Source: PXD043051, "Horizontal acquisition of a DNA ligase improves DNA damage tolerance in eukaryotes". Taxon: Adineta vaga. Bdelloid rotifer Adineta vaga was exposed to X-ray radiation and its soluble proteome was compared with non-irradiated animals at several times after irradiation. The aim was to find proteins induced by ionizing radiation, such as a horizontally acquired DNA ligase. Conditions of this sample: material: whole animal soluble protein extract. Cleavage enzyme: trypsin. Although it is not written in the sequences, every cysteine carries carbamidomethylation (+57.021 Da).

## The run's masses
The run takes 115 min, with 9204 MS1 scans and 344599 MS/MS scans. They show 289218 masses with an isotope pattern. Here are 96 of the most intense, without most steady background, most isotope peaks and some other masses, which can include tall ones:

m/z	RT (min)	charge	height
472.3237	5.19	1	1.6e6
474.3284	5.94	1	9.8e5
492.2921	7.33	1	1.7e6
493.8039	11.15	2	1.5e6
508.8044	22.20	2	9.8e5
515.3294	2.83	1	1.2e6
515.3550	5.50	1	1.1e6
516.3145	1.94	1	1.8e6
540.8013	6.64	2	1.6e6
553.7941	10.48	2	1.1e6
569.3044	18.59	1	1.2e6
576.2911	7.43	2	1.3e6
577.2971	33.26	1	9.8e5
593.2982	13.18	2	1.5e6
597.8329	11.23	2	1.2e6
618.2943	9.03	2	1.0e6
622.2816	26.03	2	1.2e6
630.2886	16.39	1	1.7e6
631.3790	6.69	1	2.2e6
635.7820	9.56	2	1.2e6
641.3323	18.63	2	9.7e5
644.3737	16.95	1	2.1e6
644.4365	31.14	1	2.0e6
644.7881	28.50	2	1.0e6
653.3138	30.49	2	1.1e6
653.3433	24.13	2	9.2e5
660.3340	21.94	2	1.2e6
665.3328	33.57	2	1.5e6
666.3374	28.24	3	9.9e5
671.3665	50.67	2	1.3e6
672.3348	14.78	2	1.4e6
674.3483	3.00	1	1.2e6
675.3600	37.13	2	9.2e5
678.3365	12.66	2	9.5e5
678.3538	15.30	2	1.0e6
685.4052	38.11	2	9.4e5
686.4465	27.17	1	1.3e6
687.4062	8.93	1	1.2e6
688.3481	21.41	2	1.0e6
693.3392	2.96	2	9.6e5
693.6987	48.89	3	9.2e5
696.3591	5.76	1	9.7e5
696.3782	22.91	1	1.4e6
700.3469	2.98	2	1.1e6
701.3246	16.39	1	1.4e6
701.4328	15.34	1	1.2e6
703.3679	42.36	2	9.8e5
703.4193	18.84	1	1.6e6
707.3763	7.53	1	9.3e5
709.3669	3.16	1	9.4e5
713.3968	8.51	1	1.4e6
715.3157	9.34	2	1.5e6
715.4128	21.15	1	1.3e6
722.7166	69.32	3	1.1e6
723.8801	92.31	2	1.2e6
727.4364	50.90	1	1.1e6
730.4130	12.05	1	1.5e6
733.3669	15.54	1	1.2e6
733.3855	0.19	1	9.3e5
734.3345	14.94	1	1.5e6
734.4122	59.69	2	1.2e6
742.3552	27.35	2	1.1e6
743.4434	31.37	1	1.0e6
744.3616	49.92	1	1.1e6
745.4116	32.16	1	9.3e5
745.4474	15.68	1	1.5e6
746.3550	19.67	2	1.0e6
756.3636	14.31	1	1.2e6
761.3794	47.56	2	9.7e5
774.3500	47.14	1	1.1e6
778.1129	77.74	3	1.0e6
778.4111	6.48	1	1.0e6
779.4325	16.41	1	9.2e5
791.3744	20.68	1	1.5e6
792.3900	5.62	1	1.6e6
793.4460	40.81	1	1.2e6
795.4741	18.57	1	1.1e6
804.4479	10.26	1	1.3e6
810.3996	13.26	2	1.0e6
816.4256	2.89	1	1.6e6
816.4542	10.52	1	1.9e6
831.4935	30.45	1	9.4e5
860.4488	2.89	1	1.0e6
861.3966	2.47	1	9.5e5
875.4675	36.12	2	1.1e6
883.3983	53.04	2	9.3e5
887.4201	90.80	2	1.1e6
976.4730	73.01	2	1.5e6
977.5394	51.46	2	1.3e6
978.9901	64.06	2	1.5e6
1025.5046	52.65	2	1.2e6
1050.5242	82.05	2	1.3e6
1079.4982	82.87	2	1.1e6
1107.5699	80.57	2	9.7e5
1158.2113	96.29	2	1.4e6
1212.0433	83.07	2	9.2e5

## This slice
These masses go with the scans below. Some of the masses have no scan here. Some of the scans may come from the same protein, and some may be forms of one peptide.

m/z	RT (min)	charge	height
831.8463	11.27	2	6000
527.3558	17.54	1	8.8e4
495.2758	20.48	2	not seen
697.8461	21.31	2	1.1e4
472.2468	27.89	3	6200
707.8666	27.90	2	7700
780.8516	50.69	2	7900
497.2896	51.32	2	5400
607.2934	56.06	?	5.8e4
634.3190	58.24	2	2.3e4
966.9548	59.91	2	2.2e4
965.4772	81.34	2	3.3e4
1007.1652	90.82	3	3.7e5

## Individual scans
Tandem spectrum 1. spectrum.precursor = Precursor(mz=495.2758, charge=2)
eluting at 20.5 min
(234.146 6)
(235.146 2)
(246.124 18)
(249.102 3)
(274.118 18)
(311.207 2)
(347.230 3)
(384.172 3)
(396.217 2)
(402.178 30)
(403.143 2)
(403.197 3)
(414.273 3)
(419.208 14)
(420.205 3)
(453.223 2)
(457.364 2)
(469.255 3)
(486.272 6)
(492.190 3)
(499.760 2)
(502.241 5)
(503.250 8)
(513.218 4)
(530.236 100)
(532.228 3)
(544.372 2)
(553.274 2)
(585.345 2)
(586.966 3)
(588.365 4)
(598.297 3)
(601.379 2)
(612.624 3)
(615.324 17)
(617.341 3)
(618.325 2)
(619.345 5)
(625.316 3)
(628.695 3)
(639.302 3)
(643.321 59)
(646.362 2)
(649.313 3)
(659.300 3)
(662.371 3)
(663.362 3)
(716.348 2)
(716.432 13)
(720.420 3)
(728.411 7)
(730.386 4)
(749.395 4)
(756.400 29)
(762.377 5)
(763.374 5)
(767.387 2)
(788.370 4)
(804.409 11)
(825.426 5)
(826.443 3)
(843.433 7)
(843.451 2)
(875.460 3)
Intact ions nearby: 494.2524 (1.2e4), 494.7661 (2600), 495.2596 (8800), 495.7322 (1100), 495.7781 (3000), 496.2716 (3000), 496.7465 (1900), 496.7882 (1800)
First choice: LCQQLISK (prob. 0.40) / other (prob. 0.60)
Source protein: EGF-like domain-containing protein (IZO911_LOCUS10551, A0A813X1B9, Adineta steineri), if the peptide is right
Ion assignments: 234.15 y2, 347.23 y3, 588.37 y5, 716.43 y6, 274.12 b2, 402.18 b3, 530.24 b4, 643.32 b5, 756.40 b6, 843.43 b7, 384.17 b3-H2O, 513.22 b4-NH3, 625.32 b5-H2O, 825.43 b7-H2O, 246.12 a2, 502.24 a4, 615.32 a5, 728.41 a6, 486.27 prec-H2O^2

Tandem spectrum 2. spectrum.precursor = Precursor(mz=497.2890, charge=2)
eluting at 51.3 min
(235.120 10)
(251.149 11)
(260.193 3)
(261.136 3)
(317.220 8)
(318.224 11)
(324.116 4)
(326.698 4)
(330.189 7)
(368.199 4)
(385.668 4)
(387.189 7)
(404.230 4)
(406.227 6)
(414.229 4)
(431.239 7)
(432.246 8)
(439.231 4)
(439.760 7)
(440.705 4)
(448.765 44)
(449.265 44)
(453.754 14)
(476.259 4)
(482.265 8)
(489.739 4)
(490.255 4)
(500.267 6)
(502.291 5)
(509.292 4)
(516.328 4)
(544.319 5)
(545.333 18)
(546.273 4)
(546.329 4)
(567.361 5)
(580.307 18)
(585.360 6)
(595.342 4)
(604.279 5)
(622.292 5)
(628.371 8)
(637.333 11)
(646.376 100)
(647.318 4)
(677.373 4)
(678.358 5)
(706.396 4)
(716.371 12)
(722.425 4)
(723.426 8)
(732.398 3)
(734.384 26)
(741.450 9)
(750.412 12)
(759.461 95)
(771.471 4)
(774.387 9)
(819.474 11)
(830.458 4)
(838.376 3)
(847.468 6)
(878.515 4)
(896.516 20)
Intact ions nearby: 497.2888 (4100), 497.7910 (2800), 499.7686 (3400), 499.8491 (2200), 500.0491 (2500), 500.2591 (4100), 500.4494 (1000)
First choice: PHLTIDGLK (prob. 0.99)
Source protein: Fibronectin type-III domain-containing protein (EDS130_LOCUS830, A0A813N089, Adineta ricciae)
Ion assignments: 260.19 y2, 317.22 y3, 432.25 y4, 545.33 y5, 646.38 y6, 759.46 y7, 896.52 y8, 448.77 y8^2, 235.12 b2, 734.38 b7, 847.47 b8, 414.23 y4-H2O, 628.37 y6-H2O, 741.45 y7-H2O, 878.52 y8-H2O, 439.76 y8-H2O^2, 330.19 b3-H2O, 431.24 b4-H2O, 544.32 b5-H2O, 716.37 b7-H2O, 819.47 a8, 251.15 int HL, 387.19 int TIDG, 449.27 y8^2 13C

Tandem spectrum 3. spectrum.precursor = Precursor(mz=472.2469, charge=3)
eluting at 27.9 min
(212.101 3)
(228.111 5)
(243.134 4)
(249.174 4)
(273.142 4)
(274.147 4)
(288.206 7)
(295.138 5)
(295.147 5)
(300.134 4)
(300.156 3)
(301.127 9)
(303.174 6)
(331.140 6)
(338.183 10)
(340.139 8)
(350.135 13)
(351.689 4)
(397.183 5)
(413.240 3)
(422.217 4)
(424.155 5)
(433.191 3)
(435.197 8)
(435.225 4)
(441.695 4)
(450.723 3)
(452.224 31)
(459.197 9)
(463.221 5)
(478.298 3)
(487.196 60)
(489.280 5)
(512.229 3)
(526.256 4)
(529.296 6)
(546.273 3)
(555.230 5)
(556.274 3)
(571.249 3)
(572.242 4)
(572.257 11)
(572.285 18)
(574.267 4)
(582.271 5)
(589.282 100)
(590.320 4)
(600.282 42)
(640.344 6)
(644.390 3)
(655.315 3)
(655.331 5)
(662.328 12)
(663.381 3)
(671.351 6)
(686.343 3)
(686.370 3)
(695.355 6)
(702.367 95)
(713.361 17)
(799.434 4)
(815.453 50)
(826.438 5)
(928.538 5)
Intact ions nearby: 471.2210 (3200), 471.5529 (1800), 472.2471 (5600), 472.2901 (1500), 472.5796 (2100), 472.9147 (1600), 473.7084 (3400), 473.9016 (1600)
First choice: HYGEIIIHNYR (prob. 0.99)
Source protein: Fibronectin type-III domain-containing protein (EDS130_LOCUS830, A0A813N089, Adineta ricciae)
Ion assignments: 338.18 y2, 452.22 y3, 589.28 y4, 295.15 y4^2, 702.37 y5, 351.69 y5^2, 815.45 y6, 928.54 y7, 529.30 y8^2, 301.13 b2, 487.20 b4, 600.28 b5, 713.36 b6, 826.44 b7, 435.20 y3-NH3, 572.26 y4-NH3, 340.14 b3-H2O, 582.27 b5-H2O, 695.36 b6-H2O, 459.20 a4, 572.29 a5, 243.13 int EI, 300.16 int GEI, 350.14 int YGE, 413.24 int GEII, 463.22 int YGEI

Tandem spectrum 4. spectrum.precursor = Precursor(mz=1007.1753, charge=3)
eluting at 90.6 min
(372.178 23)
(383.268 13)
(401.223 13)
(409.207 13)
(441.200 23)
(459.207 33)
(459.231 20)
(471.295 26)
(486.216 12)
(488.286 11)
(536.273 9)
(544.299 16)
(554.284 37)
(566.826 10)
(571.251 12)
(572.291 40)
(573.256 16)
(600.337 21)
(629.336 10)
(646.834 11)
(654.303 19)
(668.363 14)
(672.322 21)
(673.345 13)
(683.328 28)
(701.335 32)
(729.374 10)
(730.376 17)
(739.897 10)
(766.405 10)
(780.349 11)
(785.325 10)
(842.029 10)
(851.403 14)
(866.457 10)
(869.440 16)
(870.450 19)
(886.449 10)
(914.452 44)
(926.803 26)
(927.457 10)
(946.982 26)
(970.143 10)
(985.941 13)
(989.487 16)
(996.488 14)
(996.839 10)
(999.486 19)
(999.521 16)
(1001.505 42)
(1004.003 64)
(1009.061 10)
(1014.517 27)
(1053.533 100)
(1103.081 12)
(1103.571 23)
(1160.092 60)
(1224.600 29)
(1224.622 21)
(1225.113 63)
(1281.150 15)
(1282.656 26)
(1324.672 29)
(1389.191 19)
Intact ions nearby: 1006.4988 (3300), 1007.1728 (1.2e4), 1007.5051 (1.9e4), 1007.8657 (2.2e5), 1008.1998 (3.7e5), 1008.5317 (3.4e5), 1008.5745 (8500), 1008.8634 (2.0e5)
First choice: IEESLENVVNGVME(+14.02)AAAGHQVVEEPINK (prob. 0.30) / other (prob. 0.70)
Source protein: Fibronectin type-III domain-containing protein (EDS130_LOCUS830, A0A813N089, Adineta ricciae), if the peptide is right
Ion assignments: 471.30 y4, 600.34 y5, 729.37 y6, 946.98 y18^2, 1004.00 y19^2, 1053.53 y20^2, 1103.08 y21^2, 1160.09 y22^2, 1224.62 y23^2, 1281.15 y24^2, 1324.67 y25^2, 1389.19 y26^2, 372.18 b3, 459.21 b4, 572.29 b5, 701.34 b6, 914.45 b8, 441.20 b4-H2O, 554.28 b5-H2O, 683.33 b6-H2O, 996.49 b9-NH3, 544.30 a5, 673.35 a6, 886.45 a8, 1001.51 prec-NH3^3

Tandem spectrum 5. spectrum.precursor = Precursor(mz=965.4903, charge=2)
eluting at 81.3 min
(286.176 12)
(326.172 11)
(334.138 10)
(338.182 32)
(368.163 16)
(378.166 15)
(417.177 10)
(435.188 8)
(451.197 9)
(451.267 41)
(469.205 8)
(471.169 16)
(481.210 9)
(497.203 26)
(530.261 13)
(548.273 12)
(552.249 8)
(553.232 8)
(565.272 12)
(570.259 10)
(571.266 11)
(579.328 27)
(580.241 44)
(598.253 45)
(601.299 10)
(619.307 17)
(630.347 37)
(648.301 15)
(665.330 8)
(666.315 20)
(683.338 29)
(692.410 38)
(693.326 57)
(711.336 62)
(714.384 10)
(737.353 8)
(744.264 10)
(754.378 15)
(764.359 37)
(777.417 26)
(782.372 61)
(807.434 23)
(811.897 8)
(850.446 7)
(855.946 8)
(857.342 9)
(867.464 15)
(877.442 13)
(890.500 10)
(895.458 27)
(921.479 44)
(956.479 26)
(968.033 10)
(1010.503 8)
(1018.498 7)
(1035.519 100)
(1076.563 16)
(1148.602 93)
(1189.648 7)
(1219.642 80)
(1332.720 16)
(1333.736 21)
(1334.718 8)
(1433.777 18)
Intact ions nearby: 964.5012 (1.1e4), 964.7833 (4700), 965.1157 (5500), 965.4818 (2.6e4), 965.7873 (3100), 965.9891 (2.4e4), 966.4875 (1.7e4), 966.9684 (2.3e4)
First choice: YGFETLALNNDLQLYR (prob. 0.99)
Source protein: Fibronectin type-III domain-containing protein (EDS130_LOCUS830, A0A813N089, Adineta ricciae)
Ion assignments: 338.18 y2, 451.27 y3, 579.33 y4, 692.41 y5, 807.43 y6, 921.48 y7, 1035.52 y8, 1148.60 y9, 1219.64 y10, 1332.72 y11, 1433.78 y12, 368.16 b3, 497.20 b4, 598.25 b5, 711.34 b6, 782.37 b7, 895.46 b8, 1018.50 y8-NH3, 580.24 b5-H2O, 693.33 b6-H2O, 764.36 b7-H2O, 877.44 b8-H2O, 469.21 a4, 570.26 a5, 683.34 a6, 754.38 a7, 867.46 a8, 956.48 prec-H2O^2, 286.18 int TLA, 334.14 int GFE, 378.17 int FET, 435.19 int GFET

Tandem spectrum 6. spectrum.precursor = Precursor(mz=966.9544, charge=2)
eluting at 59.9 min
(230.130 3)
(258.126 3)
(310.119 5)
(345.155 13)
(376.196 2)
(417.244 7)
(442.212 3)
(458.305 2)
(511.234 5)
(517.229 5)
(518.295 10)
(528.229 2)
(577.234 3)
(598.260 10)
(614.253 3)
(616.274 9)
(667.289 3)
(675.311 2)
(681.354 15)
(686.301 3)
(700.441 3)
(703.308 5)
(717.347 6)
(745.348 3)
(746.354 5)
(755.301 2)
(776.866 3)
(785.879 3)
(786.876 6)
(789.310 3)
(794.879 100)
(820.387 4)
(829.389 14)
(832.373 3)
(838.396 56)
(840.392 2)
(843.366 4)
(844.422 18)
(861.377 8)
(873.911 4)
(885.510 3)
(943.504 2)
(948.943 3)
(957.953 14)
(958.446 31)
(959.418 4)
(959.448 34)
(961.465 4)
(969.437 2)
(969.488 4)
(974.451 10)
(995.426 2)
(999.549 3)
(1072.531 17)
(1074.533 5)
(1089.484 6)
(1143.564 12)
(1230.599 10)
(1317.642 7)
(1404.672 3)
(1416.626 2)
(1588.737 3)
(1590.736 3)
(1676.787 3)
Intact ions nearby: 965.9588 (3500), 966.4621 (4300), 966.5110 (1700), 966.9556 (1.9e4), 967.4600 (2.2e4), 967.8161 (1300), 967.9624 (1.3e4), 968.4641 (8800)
First choice: WASPSSSSAIDYYTIER (prob. 0.99)
Source protein: Fibronectin type-III domain-containing protein (EDS130_LOCUS830, A0A813N089, Adineta ricciae)
Ion assignments: 417.24 y3, 518.30 y4, 681.35 y5, 844.42 y6, 959.45 y7, 1072.53 y8, 1143.56 y9, 1230.60 y10, 1317.64 y11, 1404.67 y12, 746.35 y13^2, 1588.74 y14, 794.88 y14^2, 838.40 y15^2, 873.91 y16^2, 258.13 b2, 345.16 b3, 442.21 b4, 616.27 b6, 703.31 b7, 861.38 b9, 974.45 b10, 1089.48 b11, 785.88 y14-H2O^2, 829.39 y15-H2O^2, 511.23 b5-H2O, 598.26 b6-H2O, 843.37 b9-H2O, 230.13 a2, 675.31 a7, 957.95 prec-H2O^2, 958.45 prec-NH3^2, 517.23 int PSSSSA

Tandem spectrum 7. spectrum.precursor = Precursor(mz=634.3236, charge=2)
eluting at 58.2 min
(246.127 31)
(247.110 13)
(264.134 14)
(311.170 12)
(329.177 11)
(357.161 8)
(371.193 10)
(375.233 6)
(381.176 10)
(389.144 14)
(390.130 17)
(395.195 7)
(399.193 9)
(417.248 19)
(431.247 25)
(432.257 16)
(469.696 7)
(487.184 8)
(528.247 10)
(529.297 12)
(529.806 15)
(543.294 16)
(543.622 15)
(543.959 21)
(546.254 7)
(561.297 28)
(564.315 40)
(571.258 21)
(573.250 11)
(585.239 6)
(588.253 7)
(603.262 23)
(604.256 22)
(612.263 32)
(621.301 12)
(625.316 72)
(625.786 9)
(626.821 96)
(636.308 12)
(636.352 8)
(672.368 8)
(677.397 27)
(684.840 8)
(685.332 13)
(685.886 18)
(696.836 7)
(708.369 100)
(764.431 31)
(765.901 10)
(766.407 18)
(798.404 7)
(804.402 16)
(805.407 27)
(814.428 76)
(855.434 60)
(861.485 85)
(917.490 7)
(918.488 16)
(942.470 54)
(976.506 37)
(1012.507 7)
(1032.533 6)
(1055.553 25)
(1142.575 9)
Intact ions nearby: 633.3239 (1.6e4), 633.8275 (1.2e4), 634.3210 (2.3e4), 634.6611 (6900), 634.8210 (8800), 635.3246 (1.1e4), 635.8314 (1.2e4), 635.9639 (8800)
First choice: QYDPSLFLER (prob. 0.99)
Source protein: Fibronectin type-III domain-containing protein (EDS130_LOCUS830, A0A813N089, Adineta ricciae)
Ion assignments: 417.25 y3, 564.32 y4, 677.40 y5, 764.43 y6, 861.49 y7, 431.25 y7^2, 976.51 y8, 389.14 b3-H2O, 390.13 b3-NH3, 487.18 b4-NH3, 264.13 a2, 625.32 prec-H2O^2

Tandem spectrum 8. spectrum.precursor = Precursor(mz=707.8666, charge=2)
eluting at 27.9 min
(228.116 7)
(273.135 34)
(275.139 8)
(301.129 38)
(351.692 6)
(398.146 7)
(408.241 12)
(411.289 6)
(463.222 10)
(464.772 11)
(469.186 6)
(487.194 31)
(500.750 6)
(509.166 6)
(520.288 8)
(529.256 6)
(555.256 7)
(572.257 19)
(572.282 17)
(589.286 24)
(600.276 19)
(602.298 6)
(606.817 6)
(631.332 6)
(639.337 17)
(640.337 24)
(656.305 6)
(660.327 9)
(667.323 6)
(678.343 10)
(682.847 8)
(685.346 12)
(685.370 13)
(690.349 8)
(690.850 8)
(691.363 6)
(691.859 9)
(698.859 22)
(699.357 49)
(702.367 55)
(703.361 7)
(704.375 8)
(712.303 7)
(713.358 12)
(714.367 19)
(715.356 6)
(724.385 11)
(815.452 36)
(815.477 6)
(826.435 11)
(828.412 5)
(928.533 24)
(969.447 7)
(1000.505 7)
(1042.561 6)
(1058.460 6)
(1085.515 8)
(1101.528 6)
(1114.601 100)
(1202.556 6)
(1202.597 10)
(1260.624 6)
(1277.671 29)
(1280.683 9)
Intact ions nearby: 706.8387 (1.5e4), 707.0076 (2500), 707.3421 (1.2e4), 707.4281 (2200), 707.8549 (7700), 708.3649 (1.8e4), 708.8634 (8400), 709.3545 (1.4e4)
The same neutral mass as scan 3, in a different charge state and at about the same time. Recurring here: that scan's b5, b6, b7, y4, y5, y5^2, y6 and y7.
First choice: HYGEIIIHNYR (prob. 0.99)
Source protein: Fibronectin type-III domain-containing protein (EDS130_LOCUS830, A0A813N089, Adineta ricciae)
Ion assignments: 589.29 y4, 702.37 y5, 351.69 y5^2, 815.45 y6, 928.53 y7, 464.77 y7^2, 1114.60 y9, 1277.67 y10, 639.34 y10^2, 301.13 b2, 487.19 b4, 600.28 b5, 713.36 b6, 826.44 b7, 572.26 y4-NH3, 685.35 y5-NH3, 520.29 y8-H2O^2, 1260.62 y10-NH3, 469.19 b4-H2O, 273.14 a2, 572.28 a5, 685.37 a6, 698.86 prec-H2O^2, 699.36 prec-NH3^2, 463.22 int YGEI

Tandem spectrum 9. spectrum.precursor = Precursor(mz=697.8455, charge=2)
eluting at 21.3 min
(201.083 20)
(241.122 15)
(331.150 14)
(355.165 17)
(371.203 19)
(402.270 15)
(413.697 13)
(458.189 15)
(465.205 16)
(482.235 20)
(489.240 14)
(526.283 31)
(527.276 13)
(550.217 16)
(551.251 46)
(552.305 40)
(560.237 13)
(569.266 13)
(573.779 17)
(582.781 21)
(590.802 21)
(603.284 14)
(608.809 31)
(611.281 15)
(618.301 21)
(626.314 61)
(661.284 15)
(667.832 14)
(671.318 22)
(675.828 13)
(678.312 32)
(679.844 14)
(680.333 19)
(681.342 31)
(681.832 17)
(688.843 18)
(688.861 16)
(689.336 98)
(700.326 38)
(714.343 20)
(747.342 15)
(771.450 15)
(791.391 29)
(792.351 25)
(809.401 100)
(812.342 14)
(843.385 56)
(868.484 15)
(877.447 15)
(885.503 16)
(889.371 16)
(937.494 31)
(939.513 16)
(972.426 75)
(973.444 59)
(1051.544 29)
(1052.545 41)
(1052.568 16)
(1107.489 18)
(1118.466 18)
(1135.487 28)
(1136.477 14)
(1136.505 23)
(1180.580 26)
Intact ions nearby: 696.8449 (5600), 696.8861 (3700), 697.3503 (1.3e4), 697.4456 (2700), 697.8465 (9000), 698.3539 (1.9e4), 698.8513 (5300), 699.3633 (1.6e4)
First choice: (+42.01)-TAENKQEEYIK (prob. 0.99)
Source protein: Small ubiquitin-related modifier (EDS130_LOCUS14501, A0A814GC34, Adineta ricciae)
Ion assignments: 552.31 y4, 681.34 y5, 809.40 y6, 937.49 y7, 1051.54 y8, 526.28 y8^2, 1180.58 y9, 590.80 y9^2, 626.31 y10^2, 458.19 b4, 714.34 b6, 843.39 b7, 972.43 b8, 1135.49 b9, 791.39 y6-H2O, 569.27 b5-NH3, 1118.47 b9-NH3, 1107.49 a9, 688.84 prec-H2O^2, 689.34 prec-NH3^2, 371.20 int NKQ, 550.22 int QEEY

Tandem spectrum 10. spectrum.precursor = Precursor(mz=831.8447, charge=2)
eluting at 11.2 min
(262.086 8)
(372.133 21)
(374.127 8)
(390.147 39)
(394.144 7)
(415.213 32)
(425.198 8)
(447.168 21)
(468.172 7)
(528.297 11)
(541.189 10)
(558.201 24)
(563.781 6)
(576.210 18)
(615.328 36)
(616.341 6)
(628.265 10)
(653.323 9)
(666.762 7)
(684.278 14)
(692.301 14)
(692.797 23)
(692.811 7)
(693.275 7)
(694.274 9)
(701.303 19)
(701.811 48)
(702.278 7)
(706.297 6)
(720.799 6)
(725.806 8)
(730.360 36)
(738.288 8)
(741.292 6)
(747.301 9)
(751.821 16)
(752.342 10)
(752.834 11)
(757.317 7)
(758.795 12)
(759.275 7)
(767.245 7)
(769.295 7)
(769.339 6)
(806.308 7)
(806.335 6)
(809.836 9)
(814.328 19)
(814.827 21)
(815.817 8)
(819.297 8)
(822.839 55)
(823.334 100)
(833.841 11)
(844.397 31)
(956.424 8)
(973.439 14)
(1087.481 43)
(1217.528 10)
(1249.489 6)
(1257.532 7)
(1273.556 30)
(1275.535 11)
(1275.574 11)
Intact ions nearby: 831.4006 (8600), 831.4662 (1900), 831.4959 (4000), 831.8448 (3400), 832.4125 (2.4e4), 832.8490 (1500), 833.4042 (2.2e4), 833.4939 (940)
First choice: not identified

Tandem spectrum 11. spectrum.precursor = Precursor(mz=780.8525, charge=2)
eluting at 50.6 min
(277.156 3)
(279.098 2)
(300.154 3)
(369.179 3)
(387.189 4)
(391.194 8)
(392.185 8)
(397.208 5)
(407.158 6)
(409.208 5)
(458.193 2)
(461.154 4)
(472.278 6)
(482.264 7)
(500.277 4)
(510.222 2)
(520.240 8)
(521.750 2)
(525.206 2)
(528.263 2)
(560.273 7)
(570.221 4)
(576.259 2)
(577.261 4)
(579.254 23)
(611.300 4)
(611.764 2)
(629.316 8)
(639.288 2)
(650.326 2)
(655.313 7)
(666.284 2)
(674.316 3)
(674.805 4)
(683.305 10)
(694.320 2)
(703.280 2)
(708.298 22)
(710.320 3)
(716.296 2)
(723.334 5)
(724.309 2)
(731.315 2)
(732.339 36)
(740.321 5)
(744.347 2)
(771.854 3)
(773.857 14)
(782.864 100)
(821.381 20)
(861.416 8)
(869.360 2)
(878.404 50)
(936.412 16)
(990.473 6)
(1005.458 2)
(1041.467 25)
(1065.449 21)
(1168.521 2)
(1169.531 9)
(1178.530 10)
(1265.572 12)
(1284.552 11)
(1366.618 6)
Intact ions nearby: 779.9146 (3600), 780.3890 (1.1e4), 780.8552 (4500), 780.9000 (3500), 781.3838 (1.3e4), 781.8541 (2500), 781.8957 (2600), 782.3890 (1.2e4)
First choice: LYDQYGLNGM(+15.99)QSR (prob. 0.90)
Source protein: Uncharacterized protein (OKA104_LOCUS640, A0A818G5G4, Adineta steineri)
Ion assignments: 708.30 y6, 821.38 y7, 878.40 y8, 1041.47 y9, 1169.53 y10, 1284.55 y11, 724.31 y12^2, 277.16 b2, 392.19 b3, 520.24 b4, 683.31 b5, 740.32 b6, 576.26 y5-H2O, 666.28 b5-NH3, 771.85 prec-H2O^2

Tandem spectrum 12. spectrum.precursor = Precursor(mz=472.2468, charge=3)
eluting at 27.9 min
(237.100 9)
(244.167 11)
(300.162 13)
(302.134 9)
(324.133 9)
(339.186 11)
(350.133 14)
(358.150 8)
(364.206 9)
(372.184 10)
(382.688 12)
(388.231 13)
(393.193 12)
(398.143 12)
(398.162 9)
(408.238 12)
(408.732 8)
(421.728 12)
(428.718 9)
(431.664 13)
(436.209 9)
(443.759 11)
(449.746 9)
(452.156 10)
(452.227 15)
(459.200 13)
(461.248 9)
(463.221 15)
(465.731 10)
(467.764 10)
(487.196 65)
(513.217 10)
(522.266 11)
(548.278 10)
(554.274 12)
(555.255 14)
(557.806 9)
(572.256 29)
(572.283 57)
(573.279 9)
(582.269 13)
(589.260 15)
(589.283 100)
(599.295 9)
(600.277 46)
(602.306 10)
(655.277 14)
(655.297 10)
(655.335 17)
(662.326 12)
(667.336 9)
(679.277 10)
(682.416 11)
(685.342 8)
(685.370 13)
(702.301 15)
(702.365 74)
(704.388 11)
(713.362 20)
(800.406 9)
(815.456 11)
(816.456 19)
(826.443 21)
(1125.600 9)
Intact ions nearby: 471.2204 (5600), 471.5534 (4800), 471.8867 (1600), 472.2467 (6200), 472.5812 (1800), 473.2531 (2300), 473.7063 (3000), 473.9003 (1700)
Same neutral mass as scan 8, at another charge and at about the same time. The peaks in common include that scan's b4, b5, b6, b7, y4, y5 and y6.
First choice: HYGEIIIHNYR (prob. 0.99)
Source protein: Fibronectin type-III domain-containing protein (EDS130_LOCUS830, A0A813N089, Adineta ricciae)
Ion assignments: 452.23 y3, 589.28 y4, 702.37 y5, 815.46 y6, 408.24 y6^2, 557.81 y9^2, 358.15 b3, 487.20 b4, 600.28 b5, 713.36 b6, 826.44 b7, 572.26 y4-NH3, 685.34 y5-NH3, 582.27 b5-H2O, 459.20 a4, 572.28 a5, 685.37 a6, 350.13 int YGE, 463.22 int YGEI

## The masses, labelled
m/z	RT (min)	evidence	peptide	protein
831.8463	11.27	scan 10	unknown	-
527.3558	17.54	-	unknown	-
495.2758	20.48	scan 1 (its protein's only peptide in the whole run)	LCQQLISK (only a guess)	EGF-like domain-containing protein (A0A813X1B9), if the peptide is right (rests on one peptide)
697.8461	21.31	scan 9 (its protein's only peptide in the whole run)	(+42.01)-TAENKQEEYIK	Small ubiquitin-related modifier (A0A814GC34) (rests on one peptide)
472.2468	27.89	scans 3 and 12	HYGEIIIHNYR	Fibronectin type-III domain-containing protein (A0A813N089)
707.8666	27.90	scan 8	HYGEIIIHNYR	Fibronectin type-III domain-containing protein (A0A813N089)
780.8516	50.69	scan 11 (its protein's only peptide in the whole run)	LYDQYGLNGM(+15.99)QSR	Uncharacterized protein (A0A818G5G4) (rests on one peptide)
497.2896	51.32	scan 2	PHLTIDGLK	Fibronectin type-III domain-containing protein (A0A813N089)
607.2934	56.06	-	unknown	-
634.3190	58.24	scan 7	QYDPSLFLER	Fibronectin type-III domain-containing protein (A0A813N089)
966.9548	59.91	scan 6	WASPSSSSAIDYYTIER	Fibronectin type-III domain-containing protein (A0A813N089)
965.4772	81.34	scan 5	YGFETLALNNDLQLYR	Fibronectin type-III domain-containing protein (A0A813N089)
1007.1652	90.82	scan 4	IEESLENVVNGVME(+14.02)AAAGHQVVEEPINK (only a guess)	Fibronectin type-III domain-containing protein (A0A813N089), if the peptide is right

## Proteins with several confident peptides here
- Scans 2, 3, 5, 6, 7, 8 and 12: 5 peptides of Fibronectin type-III domain-containing protein (EDS130_LOCUS830, A0A813N089, Adineta ricciae). These scans cover residues 384-400, 653-661, 945-954, 1003-1018 and 1039-1049 of its 1126 residues. Scan 4 may belong here too.